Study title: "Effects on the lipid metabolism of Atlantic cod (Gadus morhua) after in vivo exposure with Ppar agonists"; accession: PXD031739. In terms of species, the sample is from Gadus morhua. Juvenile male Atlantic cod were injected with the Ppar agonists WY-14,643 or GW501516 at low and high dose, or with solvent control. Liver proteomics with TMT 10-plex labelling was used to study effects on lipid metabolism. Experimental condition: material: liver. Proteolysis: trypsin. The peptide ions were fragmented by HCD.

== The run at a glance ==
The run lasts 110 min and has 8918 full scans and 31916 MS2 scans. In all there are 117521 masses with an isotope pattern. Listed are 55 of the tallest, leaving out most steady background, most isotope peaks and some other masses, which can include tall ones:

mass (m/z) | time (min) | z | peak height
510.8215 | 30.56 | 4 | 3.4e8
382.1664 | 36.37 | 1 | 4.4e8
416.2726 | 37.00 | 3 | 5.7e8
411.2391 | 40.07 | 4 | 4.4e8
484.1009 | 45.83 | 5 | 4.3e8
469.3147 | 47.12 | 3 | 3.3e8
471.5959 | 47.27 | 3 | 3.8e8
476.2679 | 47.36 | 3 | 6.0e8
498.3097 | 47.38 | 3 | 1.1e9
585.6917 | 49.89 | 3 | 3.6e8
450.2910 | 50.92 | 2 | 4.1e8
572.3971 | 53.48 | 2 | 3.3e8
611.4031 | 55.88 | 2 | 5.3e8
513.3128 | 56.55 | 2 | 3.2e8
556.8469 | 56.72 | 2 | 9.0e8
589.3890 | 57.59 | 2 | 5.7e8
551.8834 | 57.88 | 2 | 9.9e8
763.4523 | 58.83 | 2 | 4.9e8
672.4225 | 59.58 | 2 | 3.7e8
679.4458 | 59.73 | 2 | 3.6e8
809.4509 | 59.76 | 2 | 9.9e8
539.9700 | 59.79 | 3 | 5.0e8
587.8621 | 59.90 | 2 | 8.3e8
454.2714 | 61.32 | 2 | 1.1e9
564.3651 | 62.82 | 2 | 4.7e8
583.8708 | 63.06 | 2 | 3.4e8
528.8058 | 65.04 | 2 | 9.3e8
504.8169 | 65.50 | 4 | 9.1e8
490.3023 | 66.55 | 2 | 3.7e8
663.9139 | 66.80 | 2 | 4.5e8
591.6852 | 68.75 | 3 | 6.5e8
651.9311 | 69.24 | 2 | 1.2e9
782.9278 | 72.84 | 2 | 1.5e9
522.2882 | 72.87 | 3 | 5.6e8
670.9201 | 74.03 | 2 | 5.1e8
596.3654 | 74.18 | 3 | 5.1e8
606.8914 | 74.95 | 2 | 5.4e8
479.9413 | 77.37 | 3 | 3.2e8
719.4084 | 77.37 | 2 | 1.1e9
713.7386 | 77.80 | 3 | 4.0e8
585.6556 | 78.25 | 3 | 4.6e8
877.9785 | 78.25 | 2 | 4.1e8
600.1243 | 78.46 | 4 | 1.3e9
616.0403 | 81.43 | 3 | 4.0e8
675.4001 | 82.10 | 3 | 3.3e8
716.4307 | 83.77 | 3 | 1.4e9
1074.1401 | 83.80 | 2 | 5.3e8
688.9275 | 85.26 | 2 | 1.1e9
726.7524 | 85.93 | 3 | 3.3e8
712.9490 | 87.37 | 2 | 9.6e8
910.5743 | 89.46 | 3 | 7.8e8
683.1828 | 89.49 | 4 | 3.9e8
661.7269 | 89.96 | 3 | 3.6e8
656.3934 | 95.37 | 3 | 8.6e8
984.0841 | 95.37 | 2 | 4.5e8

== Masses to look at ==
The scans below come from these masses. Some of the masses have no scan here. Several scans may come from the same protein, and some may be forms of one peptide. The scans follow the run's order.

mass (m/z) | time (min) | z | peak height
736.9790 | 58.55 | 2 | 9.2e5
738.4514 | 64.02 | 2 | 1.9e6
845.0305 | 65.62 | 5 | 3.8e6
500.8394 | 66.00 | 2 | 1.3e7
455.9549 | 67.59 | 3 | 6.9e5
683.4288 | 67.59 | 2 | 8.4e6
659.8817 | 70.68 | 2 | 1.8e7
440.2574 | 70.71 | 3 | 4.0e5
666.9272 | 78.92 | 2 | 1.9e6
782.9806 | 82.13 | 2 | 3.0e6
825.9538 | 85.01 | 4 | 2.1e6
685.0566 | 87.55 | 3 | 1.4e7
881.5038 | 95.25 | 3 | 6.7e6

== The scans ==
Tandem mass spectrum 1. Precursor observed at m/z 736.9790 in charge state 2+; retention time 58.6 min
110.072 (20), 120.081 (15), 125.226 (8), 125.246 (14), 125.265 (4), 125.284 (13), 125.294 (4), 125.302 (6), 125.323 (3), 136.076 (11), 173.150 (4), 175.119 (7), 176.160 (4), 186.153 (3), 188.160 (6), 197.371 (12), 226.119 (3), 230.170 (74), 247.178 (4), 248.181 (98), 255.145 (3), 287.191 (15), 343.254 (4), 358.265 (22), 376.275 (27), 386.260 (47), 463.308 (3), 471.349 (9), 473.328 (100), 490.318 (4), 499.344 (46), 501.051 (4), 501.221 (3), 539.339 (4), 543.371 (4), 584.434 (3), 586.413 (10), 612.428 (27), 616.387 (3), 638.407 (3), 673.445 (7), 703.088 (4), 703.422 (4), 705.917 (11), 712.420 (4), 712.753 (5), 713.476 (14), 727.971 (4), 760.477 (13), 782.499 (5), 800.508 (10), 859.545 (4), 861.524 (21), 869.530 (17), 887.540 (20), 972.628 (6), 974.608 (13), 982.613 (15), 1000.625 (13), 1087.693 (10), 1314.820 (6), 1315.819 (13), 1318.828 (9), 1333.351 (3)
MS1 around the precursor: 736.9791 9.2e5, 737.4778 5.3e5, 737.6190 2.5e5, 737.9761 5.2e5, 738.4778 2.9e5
Ions assigned: y1 +K[TMT6plex] = 376.275, y2 +P = 473.328, y3 +L = 586.413, y4 +S = 673.445, y5 +S = 760.477, y6 +T = 861.524, y7 +I = 974.608, y8 +I = 1087.693, b1 +[TMT6plex]-G = 287.191, b2 +V = 386.260, b3 +I = 499.344, b4 +I = 612.428, b5 +T = 713.476, b6 +S = 800.508, b7 +S = 887.540, b8 +L = 1000.625, b6-H2O = 782.499, b7-H2O = 869.530, b8-H2O = 982.613, a2 = 358.265, a3 = 471.349, a4 = 584.434, a7 = 859.545, a8 = 972.628, precursor-H2O²⁺ = 727.971, cleaved tag = 230.170
Best match: [TMT6plex]-GVIITSSLPK[TMT6plex] [near certain, 99%]
From: Enoyl-CoA delta isomerase 1, mitochondrial (eci1, A0A8C4ZMJ0)

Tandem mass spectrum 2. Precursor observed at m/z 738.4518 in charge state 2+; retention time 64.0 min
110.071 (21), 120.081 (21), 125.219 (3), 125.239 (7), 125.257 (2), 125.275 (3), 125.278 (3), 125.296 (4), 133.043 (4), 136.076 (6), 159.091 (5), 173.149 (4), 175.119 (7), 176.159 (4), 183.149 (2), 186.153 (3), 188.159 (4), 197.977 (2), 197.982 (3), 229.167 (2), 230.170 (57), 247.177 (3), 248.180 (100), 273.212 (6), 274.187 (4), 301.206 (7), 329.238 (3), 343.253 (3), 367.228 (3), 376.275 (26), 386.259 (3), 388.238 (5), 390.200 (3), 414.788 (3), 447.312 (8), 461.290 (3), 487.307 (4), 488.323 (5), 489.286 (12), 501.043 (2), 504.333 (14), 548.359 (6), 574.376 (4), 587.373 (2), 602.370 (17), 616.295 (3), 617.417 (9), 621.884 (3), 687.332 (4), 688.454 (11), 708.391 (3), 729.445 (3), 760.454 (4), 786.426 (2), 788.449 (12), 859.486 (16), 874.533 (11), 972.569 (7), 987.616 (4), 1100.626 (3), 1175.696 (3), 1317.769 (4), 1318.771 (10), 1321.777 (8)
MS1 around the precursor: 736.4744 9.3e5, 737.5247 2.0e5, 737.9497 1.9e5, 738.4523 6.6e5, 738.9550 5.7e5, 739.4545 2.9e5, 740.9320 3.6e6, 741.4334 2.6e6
Ions assigned: y1 +K[TMT6plex] = 376.275, b1 +[TMT6plex]-A = 301.206, b2 +S = 388.238, b3 +T = 489.286, b4 +L = 602.370, a1 = 273.212, a3 = 461.290, a4 = 574.376, precursor-H2O²⁺ = 729.445, cleaved tag = 230.170
Best match: [TMT6plex]-ASTLDGVNLK[TMT6plex] [toss-up, 40%]
From: Klotho (kl, A0A8C4Z3D5), if the peptide is right

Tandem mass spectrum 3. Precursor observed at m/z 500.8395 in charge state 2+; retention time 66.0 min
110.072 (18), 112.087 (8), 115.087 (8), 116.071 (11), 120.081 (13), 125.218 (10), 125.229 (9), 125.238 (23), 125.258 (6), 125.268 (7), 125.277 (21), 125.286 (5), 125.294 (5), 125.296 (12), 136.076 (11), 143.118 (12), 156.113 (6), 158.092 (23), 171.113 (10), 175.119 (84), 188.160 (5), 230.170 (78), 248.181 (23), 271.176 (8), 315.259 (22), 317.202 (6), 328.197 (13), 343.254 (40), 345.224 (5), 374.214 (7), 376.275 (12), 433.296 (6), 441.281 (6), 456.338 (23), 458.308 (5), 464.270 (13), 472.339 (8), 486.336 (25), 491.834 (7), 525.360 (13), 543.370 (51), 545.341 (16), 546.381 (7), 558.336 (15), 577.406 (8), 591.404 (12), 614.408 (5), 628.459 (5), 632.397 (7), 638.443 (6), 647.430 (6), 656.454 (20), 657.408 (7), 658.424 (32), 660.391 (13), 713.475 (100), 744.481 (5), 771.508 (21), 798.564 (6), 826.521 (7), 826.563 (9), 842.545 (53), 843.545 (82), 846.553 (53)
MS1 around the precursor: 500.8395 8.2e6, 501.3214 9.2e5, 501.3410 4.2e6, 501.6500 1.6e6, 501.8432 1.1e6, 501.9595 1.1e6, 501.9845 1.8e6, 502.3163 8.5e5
Ions assigned: y1 +R = 175.119, y3 +GL = 345.224, y4 +L = 458.308, y5 +S = 545.341, y6 +L = 658.424, b1 +[TMT6plex]-L = 343.254, b2 +L = 456.338, b3 +S = 543.370, b4 +L = 656.454, b5 +G = 713.475, b6 +L = 826.563, y1-NH3 = 158.092, y2-NH3 = 271.176, y3-NH3 = 328.197, y4-NH3 = 441.281, b3-H2O = 525.360, b4-H2O = 638.443, a1 = 315.259, a4 = 628.459, a6 = 798.564, precursor-H2O²⁺ = 491.834, int LG-CO = 143.118, int LG = 171.113, imm. R-NH3 = 112.087, cleaved tag = 230.170
Best match: [TMT6plex]-LLSLGLR [toss-up, 50%]; else [TMT6plex]-LLSLGIR [toss-up, 50%]
From: C2H2-type domain-containing protein (A0A8C4ZTK7)

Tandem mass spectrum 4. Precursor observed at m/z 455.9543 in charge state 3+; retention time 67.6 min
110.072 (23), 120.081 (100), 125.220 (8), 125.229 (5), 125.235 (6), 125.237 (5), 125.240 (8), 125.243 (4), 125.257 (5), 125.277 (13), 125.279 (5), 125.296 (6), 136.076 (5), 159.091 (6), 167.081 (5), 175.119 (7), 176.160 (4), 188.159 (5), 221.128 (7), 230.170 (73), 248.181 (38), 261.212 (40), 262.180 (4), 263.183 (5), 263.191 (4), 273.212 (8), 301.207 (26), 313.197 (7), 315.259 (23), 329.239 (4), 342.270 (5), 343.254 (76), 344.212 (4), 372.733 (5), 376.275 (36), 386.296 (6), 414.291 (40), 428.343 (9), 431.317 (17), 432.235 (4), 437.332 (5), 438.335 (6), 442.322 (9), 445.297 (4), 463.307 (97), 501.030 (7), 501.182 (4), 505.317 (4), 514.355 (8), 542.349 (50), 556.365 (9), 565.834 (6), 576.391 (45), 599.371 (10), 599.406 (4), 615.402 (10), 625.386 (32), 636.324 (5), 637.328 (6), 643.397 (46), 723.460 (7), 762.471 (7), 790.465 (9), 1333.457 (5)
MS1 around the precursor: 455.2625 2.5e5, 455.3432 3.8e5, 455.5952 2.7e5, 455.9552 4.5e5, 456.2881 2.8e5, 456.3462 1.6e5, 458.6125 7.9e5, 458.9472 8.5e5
Ions assigned: y1 +K[TMT6plex] = 376.275, y2 +S = 463.307, y3 +L = 576.391, y4 +F = 723.460, b1 +[TMT6plex]-A = 301.207, b2 +L = 414.291, b3 +Q = 542.349, b4 +T = 643.397, b5 +F = 790.465, y2-H2O = 445.297, b4-H2O = 625.386, a1 = 273.212, a2 = 386.296, a3 = 514.355, a4 = 615.402, a5 = 762.471, imm. F = 120.081, cleaved tag = 230.170
Best match: [TMT6plex]-ALQTFLSK[TMT6plex] [near certain, 99%]
From: Sorting nexin 7 (SNX7, A0A8C5C9E2)

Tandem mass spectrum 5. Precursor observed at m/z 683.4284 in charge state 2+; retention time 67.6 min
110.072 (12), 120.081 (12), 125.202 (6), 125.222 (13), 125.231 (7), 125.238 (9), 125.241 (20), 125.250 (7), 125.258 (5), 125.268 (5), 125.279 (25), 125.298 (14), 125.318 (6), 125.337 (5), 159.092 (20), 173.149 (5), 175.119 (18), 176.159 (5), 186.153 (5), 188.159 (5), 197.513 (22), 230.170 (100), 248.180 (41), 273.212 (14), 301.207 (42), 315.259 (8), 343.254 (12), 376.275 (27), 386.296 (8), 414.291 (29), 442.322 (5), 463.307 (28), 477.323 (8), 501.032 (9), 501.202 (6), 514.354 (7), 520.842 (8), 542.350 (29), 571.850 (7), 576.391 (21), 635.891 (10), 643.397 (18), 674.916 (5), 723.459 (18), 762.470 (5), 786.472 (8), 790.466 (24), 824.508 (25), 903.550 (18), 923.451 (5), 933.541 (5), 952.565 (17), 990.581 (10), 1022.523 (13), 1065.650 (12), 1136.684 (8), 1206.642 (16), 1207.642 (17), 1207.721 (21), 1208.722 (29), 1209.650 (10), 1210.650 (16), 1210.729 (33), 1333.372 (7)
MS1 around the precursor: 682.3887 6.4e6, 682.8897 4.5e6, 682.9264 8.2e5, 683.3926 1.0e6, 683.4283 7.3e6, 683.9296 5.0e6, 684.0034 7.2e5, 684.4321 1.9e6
Same neutral mass as scan 4, at another charge and at about the same time. The peaks in common include scan 4's b2, b3, b4, b5, y1, y2, y3 and y4.
Ions assigned: y1 +K[TMT6plex] = 376.275, y2 +S = 463.307, y3 +L = 576.391, y4 +F = 723.459, y5 +T = 824.508, y6 +Q = 952.565, y7 +L = 1065.650, b1 +[TMT6plex]-A = 301.207, b2 +L = 414.291, b3 +Q = 542.350, b4 +T = 643.397, b5 +F = 790.466, b6 +L = 903.550, b7 +S = 990.581, a1 = 273.212, a2 = 386.296, a3 = 514.354, a5 = 762.470, precursor-NH3²⁺ = 674.916, imm. F = 120.081, cleaved tag = 230.170
Best match: [TMT6plex]-ALQTFLSK[TMT6plex] [near certain, 99%]
From: Sorting nexin 7 (SNX7, A0A8C5C9E2)

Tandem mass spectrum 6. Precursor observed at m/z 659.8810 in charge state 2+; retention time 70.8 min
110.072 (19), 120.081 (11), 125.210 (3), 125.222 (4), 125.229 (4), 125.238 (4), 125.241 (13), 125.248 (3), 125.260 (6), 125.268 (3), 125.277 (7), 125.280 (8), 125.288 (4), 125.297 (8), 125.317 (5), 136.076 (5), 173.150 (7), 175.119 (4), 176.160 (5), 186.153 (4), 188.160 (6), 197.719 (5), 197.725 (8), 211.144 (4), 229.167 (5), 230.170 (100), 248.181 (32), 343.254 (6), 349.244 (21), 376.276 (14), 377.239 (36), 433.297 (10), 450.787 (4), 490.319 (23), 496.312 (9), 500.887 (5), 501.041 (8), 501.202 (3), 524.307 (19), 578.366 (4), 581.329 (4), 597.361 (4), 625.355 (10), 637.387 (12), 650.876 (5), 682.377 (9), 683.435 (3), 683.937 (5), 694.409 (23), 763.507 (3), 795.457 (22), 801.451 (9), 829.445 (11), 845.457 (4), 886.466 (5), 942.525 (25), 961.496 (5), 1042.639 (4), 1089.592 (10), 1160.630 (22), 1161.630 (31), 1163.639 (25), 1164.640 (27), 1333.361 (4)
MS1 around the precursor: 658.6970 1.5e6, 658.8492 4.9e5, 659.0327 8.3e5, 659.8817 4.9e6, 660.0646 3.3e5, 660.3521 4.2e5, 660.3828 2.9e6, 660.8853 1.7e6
Ions assigned: y1 +K[TMT6plex] = 376.276, y2 +G = 433.297, y3 +G = 490.319, y4 +F = 637.387, y5 +G = 694.409, y6 +T = 795.457, y7 +F = 942.525, b1 +[TMT6plex]-F = 377.239, b2 +F = 524.307, b3 +T = 625.355, b4 +G = 682.377, b5 +F = 829.445, b6 +G = 886.466, a1 = 349.244, a2 = 496.312, a3 = 597.361, a5 = 801.451, precursor-H2O²⁺ = 650.876, imm. F = 120.081, cleaved tag = 230.170
Best match: [TMT6plex]-FFTGFGGK[TMT6plex] [near certain, 99%]
From: Ribokinase (RBKS, A0A8C5AFX2)

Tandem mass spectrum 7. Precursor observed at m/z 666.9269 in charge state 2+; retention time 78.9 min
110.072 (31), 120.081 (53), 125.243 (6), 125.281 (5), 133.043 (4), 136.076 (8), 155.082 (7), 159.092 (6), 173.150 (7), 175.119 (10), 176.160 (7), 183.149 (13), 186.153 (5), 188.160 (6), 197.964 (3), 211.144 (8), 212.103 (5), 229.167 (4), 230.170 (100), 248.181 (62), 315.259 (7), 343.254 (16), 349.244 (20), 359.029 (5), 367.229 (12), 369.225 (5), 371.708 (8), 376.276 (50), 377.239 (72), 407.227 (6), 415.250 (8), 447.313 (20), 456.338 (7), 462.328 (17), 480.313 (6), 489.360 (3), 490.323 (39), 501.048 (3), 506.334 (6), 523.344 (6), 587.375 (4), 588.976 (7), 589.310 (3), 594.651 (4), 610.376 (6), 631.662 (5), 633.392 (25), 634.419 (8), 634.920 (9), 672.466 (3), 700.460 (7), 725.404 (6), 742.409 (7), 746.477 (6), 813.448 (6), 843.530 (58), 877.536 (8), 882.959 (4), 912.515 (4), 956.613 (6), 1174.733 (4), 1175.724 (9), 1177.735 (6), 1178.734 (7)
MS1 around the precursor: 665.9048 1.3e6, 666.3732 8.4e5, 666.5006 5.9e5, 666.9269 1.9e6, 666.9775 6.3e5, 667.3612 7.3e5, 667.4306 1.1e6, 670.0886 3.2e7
Ions assigned: y1 +K[TMT6plex] = 376.276, y2 +A = 447.313, y3 +W = 633.392, y4 +I = 746.477, y5 +P = 843.530, y6 +I = 956.613, b1 +[TMT6plex]-F = 377.239, b2 +I = 490.323, b3 +P = 587.375, b4 +I = 700.460, a1 = 349.244, a2 = 462.328, a4 = 672.466, int IP-CO = 183.149, int IP = 211.144, imm. F = 120.081, imm. W = 159.092, cleaved tag = 230.170
Best match: [TMT6plex]-FIPIWAK[TMT6plex] [near certain, 99%]
From: Peptidase M20 domain containing 1, tandem duplicate 2 (A0A8C5BTK1)

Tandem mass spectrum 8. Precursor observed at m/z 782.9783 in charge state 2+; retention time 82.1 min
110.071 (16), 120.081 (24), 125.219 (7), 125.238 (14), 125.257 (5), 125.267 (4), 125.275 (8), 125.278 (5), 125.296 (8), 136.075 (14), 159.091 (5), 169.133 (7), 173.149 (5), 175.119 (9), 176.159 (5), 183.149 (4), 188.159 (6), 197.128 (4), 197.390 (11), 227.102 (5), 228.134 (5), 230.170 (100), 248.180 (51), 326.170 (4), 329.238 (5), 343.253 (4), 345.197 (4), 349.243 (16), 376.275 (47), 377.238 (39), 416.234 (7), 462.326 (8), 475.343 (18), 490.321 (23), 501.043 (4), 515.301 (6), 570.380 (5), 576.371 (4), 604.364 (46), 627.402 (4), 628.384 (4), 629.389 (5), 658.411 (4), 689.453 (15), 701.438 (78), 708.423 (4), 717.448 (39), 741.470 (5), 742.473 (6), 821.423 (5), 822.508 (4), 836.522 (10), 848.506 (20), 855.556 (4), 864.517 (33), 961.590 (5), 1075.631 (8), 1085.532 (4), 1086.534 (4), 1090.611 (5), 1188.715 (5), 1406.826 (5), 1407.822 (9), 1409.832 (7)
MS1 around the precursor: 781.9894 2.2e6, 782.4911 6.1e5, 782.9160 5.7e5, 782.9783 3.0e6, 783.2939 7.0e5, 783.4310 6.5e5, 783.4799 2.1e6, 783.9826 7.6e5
Ions assigned: y1 +K[TMT6plex] = 376.275, y2 +V = 475.343, y4 +PE = 701.438, y5 +F = 848.506, y6 +L = 961.590, y7 +N = 1075.631, y8 +I = 1188.715, b1 +[TMT6plex]-F = 377.238, b2 +I = 490.321, b3 +N = 604.364, b4 +L = 717.448, b5 +F = 864.517, b7 +PE = 1090.611, a1 = 349.243, a2 = 462.326, a3 = 576.371, a4 = 689.453, a5 = 836.522, int PE = 227.102, int IN = 228.134, int PEV = 326.170, imm. F = 120.081, cleaved tag = 230.170
Best match: [TMT6plex]-FINLFPEVK[TMT6plex] [near certain, 99%]
From: AP-2 complex subunit alpha (LOC115558380, A0A8C5CM61)
Probably co-isolated: [TMT6plex]-DAVLLIFANK[TMT6plex] (2+), giving b2 = 416.234, b3 = 515.301, b4 = 628.384, y4 = 708.423, b5 = 741.470

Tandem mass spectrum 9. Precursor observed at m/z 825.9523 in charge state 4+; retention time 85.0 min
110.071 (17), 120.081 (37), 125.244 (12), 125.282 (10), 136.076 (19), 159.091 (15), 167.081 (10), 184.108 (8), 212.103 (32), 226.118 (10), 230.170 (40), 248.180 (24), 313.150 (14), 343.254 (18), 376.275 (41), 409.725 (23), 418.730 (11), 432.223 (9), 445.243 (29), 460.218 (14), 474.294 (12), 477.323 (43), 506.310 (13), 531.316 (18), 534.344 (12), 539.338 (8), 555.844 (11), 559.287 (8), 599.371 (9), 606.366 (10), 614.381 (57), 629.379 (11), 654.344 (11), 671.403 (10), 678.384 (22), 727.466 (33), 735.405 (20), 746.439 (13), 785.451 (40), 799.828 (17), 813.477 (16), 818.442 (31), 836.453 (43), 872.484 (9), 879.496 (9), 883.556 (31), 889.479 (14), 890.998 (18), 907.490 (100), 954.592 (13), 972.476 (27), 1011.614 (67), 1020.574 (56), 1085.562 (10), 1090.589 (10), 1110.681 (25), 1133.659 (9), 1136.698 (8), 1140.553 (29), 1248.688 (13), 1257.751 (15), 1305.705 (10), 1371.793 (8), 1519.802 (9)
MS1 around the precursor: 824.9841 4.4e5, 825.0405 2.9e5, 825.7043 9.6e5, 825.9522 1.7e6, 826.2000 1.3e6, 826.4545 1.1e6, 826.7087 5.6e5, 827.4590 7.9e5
Ions assigned: y1 +K[TMT6plex] = 376.275, y2 +T = 477.323, y3 +H = 614.381, y4 +I = 727.466, y6 +GV = 883.556, y7 +A = 954.592, y8 +G = 1011.614, y8²⁺ = 506.310, y9 +V = 1110.681, y9²⁺ = 555.844, y10 +F = 1257.751, y10²⁺ = 629.379, y11 +N = 1371.793, y13²⁺ +PT = 785.451, y15²⁺ +PN = 890.998, b1 +[TMT6plex]-I = 343.254, b2 +M = 474.294, b3 +G = 531.316, b4 +F = 678.384, b5 +G = 735.405, b6 +T = 836.453, b7 +A = 907.490, b8 +L = 1020.574, b9 +L = 1133.659, b10 +D = 1248.688, b11 +G = 1305.705, b13 +VD = 1519.802, b6-H2O = 818.442, b7-H2O = 889.479, a7 = 879.496, int PN-CO = 184.108, int PN = 212.103, int NPT = 313.150, int PTNF = 460.218, int PTNFV = 559.287, imm. H = 110.071, imm. F = 120.081, cleaved tag = 230.170
Best match: [TMT6plex]-IMGFGTALLDGVDPNPTNFVGAGVIHTK[TMT6plex] with an M+1 precursor [near certain, 99%]
From: AP-2 complex subunit alpha (LOC115558380, A0A8C5CM61)

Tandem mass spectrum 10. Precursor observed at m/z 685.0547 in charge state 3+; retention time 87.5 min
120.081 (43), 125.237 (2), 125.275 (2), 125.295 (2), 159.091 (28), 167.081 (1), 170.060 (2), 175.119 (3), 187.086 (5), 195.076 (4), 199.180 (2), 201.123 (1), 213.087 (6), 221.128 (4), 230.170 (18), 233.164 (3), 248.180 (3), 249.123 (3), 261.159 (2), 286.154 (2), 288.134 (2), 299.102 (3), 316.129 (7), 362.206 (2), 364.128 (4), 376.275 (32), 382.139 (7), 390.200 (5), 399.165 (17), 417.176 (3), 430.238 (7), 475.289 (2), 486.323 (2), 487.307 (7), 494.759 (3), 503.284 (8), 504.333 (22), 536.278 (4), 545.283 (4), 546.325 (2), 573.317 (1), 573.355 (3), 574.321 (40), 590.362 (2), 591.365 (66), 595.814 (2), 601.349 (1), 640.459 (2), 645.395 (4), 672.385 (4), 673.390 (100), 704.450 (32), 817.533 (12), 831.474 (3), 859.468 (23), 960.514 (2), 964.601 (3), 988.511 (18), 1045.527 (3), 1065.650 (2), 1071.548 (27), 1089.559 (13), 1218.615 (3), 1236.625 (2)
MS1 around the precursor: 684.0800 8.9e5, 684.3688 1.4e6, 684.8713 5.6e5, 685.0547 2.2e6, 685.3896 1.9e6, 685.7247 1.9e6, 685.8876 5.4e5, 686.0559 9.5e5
Ions assigned: y1 +K[TMT6plex] = 376.275, y2 +Q = 504.333, y3 +S = 591.365, y4 +L = 704.450, y5 +L = 817.533, y6 +F = 964.601, y7 +T = 1065.650, b1 +[TMT6plex]-C[Carbamidomethyl] = 390.200, b2 +L = 503.284, b3 +A = 574.321, b4 +V = 673.390, b5 +W = 859.468, b6 +E = 988.511, b7 +T = 1089.559, b8 +F = 1236.625, y2-H2O = 486.323, y2-NH3 = 487.307, y3-H2O = 573.355, b7-H2O = 1071.548, b8-H2O = 1218.615, a1 = 362.206, a2 = 475.289, a3 = 546.325, a4 = 645.395, a5 = 831.474, a6 = 960.514, int LS = 201.123, int TF-CO = 221.128, int FL-CO = 233.164, int TF = 249.123, int FL = 261.159, int VW = 286.154, int WE-CO = 288.134, int WE = 316.129, int WET-H2O = 399.165, int WET = 417.176, imm. F = 120.081, imm. W = 159.091, cleaved tag = 230.170
Best match: [TMT6plex]-C[Carbamidomethyl]LAVWETFLLSQK[TMT6plex] [near certain, 99%]
From: Sorting nexin 7 (SNX7, A0A8C5C9E2)

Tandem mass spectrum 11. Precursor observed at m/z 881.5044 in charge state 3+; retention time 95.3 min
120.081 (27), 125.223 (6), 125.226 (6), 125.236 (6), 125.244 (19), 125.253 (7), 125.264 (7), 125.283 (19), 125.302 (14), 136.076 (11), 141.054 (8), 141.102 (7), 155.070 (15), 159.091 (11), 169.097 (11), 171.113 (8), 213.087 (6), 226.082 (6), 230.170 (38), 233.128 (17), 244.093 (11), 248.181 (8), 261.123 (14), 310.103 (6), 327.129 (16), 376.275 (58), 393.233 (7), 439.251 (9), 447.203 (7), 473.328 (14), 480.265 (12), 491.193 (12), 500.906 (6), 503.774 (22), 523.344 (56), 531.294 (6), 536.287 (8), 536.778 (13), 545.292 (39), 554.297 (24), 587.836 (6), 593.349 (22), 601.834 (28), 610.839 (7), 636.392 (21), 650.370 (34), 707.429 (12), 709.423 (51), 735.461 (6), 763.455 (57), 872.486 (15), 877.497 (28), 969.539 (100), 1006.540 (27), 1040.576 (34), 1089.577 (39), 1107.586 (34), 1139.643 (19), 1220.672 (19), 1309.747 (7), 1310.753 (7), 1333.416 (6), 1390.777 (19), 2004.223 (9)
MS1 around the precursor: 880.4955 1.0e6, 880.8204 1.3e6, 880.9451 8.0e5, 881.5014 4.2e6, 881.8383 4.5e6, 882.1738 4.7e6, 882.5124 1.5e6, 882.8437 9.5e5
Ions assigned: y1 +K[TMT6plex] = 376.275, y2 +F = 523.344, y3 +W = 709.423, y4 +Y = 872.486, y5 +P = 969.539, y6 +A = 1040.576, y7 +V = 1139.643, y9 +GI = 1309.747, b1 +[TMT6plex]-Y = 393.233, b2 +S = 480.265, b3 +I = 593.349, b4 +G = 650.370, b5 +L = 763.455, b6 +N = 877.497, b7 +E = 1006.540, b8 +T = 1107.586, b9 +L = 1220.672, b11 +LG = 1390.777, b8-H2O = 1089.577, a5 = 735.461, int AP-CO = 141.102, int AP = 169.097, int IG = 171.113, int NE-H2O = 226.082, int PY-CO = 233.128, int NE = 244.093, int PY = 261.123, int PYW = 447.203, imm. F = 120.081, imm. Y = 136.076, imm. W = 159.091, cleaved tag = 230.170, y9 iso1 = 1310.753
Best match: [TMT6plex]-YSIGLNETLLGIVAPYWFK[TMT6plex] [near certain, 99%]
From: Enoyl-CoA delta isomerase 1, mitochondrial (eci1, A0A8C4ZMJ0)

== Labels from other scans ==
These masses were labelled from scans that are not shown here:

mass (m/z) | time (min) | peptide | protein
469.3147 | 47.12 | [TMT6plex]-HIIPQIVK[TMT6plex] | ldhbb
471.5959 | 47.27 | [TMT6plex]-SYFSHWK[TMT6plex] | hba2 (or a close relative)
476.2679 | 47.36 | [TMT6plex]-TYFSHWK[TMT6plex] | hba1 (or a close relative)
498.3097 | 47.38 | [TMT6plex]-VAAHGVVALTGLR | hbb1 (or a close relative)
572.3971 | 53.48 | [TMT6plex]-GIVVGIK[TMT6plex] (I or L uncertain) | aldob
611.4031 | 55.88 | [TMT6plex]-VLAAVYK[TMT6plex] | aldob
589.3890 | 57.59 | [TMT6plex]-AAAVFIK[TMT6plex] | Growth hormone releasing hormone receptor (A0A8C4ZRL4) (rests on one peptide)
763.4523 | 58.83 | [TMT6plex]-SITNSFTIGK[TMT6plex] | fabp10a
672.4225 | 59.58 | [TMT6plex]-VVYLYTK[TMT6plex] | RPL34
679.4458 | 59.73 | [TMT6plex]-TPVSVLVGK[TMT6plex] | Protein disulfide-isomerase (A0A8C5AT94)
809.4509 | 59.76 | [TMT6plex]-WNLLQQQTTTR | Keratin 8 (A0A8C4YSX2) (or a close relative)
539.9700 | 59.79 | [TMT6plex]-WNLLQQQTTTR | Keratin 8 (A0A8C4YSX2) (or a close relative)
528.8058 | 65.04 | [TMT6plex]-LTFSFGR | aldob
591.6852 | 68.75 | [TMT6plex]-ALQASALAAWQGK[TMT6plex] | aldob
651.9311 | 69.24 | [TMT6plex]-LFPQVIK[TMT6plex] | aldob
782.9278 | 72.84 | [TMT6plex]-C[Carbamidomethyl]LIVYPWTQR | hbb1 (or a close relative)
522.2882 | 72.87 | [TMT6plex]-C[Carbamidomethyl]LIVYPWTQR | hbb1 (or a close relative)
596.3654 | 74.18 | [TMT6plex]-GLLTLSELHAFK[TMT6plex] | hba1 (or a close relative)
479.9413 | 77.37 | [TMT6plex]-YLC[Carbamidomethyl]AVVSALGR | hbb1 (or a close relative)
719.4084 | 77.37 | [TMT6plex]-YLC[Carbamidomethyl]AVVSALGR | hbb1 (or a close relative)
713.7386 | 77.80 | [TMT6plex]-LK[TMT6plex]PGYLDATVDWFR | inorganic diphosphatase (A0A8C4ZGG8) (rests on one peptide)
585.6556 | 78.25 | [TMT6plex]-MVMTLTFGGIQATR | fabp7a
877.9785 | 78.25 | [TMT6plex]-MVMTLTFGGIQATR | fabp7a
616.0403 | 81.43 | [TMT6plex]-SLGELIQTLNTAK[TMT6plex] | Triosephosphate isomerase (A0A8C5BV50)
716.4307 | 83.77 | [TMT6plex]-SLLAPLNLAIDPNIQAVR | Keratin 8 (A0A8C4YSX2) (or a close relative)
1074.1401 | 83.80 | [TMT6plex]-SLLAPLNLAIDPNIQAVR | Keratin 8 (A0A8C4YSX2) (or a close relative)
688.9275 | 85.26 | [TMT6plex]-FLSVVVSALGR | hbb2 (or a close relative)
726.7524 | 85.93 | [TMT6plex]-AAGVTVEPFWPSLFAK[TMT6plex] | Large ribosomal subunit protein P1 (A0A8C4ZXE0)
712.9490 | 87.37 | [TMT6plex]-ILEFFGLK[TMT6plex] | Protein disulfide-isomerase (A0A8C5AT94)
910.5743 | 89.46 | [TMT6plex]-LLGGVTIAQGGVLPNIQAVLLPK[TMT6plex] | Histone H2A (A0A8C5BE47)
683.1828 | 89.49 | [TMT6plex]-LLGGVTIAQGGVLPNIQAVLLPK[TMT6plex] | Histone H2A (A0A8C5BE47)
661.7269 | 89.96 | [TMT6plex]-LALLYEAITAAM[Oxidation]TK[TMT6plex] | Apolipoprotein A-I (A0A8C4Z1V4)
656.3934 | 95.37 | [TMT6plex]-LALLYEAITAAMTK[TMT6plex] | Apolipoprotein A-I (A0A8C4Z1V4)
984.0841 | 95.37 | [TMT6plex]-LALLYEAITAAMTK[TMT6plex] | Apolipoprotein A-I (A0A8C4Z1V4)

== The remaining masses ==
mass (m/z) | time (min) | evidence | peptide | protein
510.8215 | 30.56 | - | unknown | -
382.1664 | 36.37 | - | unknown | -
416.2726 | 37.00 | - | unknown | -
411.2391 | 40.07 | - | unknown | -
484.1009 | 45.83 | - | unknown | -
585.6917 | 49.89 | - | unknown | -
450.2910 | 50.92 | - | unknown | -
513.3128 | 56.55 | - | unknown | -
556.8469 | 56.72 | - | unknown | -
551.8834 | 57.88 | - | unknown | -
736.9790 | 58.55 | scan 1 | [TMT6plex]-GVIITSSLPK[TMT6plex] | eci1
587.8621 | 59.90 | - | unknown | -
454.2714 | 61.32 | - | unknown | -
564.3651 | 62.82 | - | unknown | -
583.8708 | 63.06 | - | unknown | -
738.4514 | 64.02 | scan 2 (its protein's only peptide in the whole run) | [TMT6plex]-ASTLDGVNLK[TMT6plex] (only a guess) | Klotho (A0A8C4Z3D5), if the peptide is right (rests on one peptide)
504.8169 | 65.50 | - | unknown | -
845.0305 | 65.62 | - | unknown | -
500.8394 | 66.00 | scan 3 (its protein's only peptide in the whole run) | [TMT6plex]-LLSLGLR (I or L uncertain) | C2H2-type domain-containing protein (A0A8C4ZTK7) (rests on one peptide)
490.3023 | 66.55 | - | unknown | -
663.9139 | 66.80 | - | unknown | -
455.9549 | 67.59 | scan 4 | [TMT6plex]-ALQTFLSK[TMT6plex] | SNX7
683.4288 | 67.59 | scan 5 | [TMT6plex]-ALQTFLSK[TMT6plex] | SNX7
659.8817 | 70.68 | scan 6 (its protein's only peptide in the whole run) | [TMT6plex]-FFTGFGGK[TMT6plex] | RBKS (rests on one peptide)
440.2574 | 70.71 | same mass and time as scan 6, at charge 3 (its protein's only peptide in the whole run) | [TMT6plex]-FFTGFGGK[TMT6plex] | RBKS (rests on one peptide)
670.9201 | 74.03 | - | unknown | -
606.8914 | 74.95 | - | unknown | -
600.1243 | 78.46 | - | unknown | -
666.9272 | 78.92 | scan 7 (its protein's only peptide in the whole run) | [TMT6plex]-FIPIWAK[TMT6plex] | Peptidase M20 domain containing 1, tandem duplicate 2 (A0A8C5BTK1) (rests on one peptide)
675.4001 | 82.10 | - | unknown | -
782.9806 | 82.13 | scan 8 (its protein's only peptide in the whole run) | [TMT6plex]-FINLFPEVK[TMT6plex] | AP-2 complex subunit alpha (A0A8C5CM61) (rests on one peptide)
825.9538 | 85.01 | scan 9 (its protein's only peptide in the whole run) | [TMT6plex]-IMGFGTALLDGVDPNPTNFVGAGVIHTK[TMT6plex] with an M+1 precursor | AP-2 complex subunit alpha (A0A8C5CM61) (rests on one peptide)
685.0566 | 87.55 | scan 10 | [TMT6plex]-C[Carbamidomethyl]LAVWETFLLSQK[TMT6plex] | SNX7
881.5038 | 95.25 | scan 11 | [TMT6plex]-YSIGLNETLLGIVAPYWFK[TMT6plex] | eci1

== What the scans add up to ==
- Scans 1 and 11: 2 peptides of Enoyl-CoA delta isomerase 1, mitochondrial (eci1, A0A8C4ZMJ0). These scans cover residues 91-100 and 170-188 of its 300 residues.
- Scans 4, 5 and 10: 2 peptides of Sorting nexin 7 (SNX7, A0A8C5C9E2). These scans cover residues 192-199 and 437-449 of its 457 residues.
- Scans 8 and 9: 2 peptides of AP-2 complex subunit alpha (LOC115558380, A0A8C5CM61). These scans cover residues 548-556 and 924-951 of its 993 residues.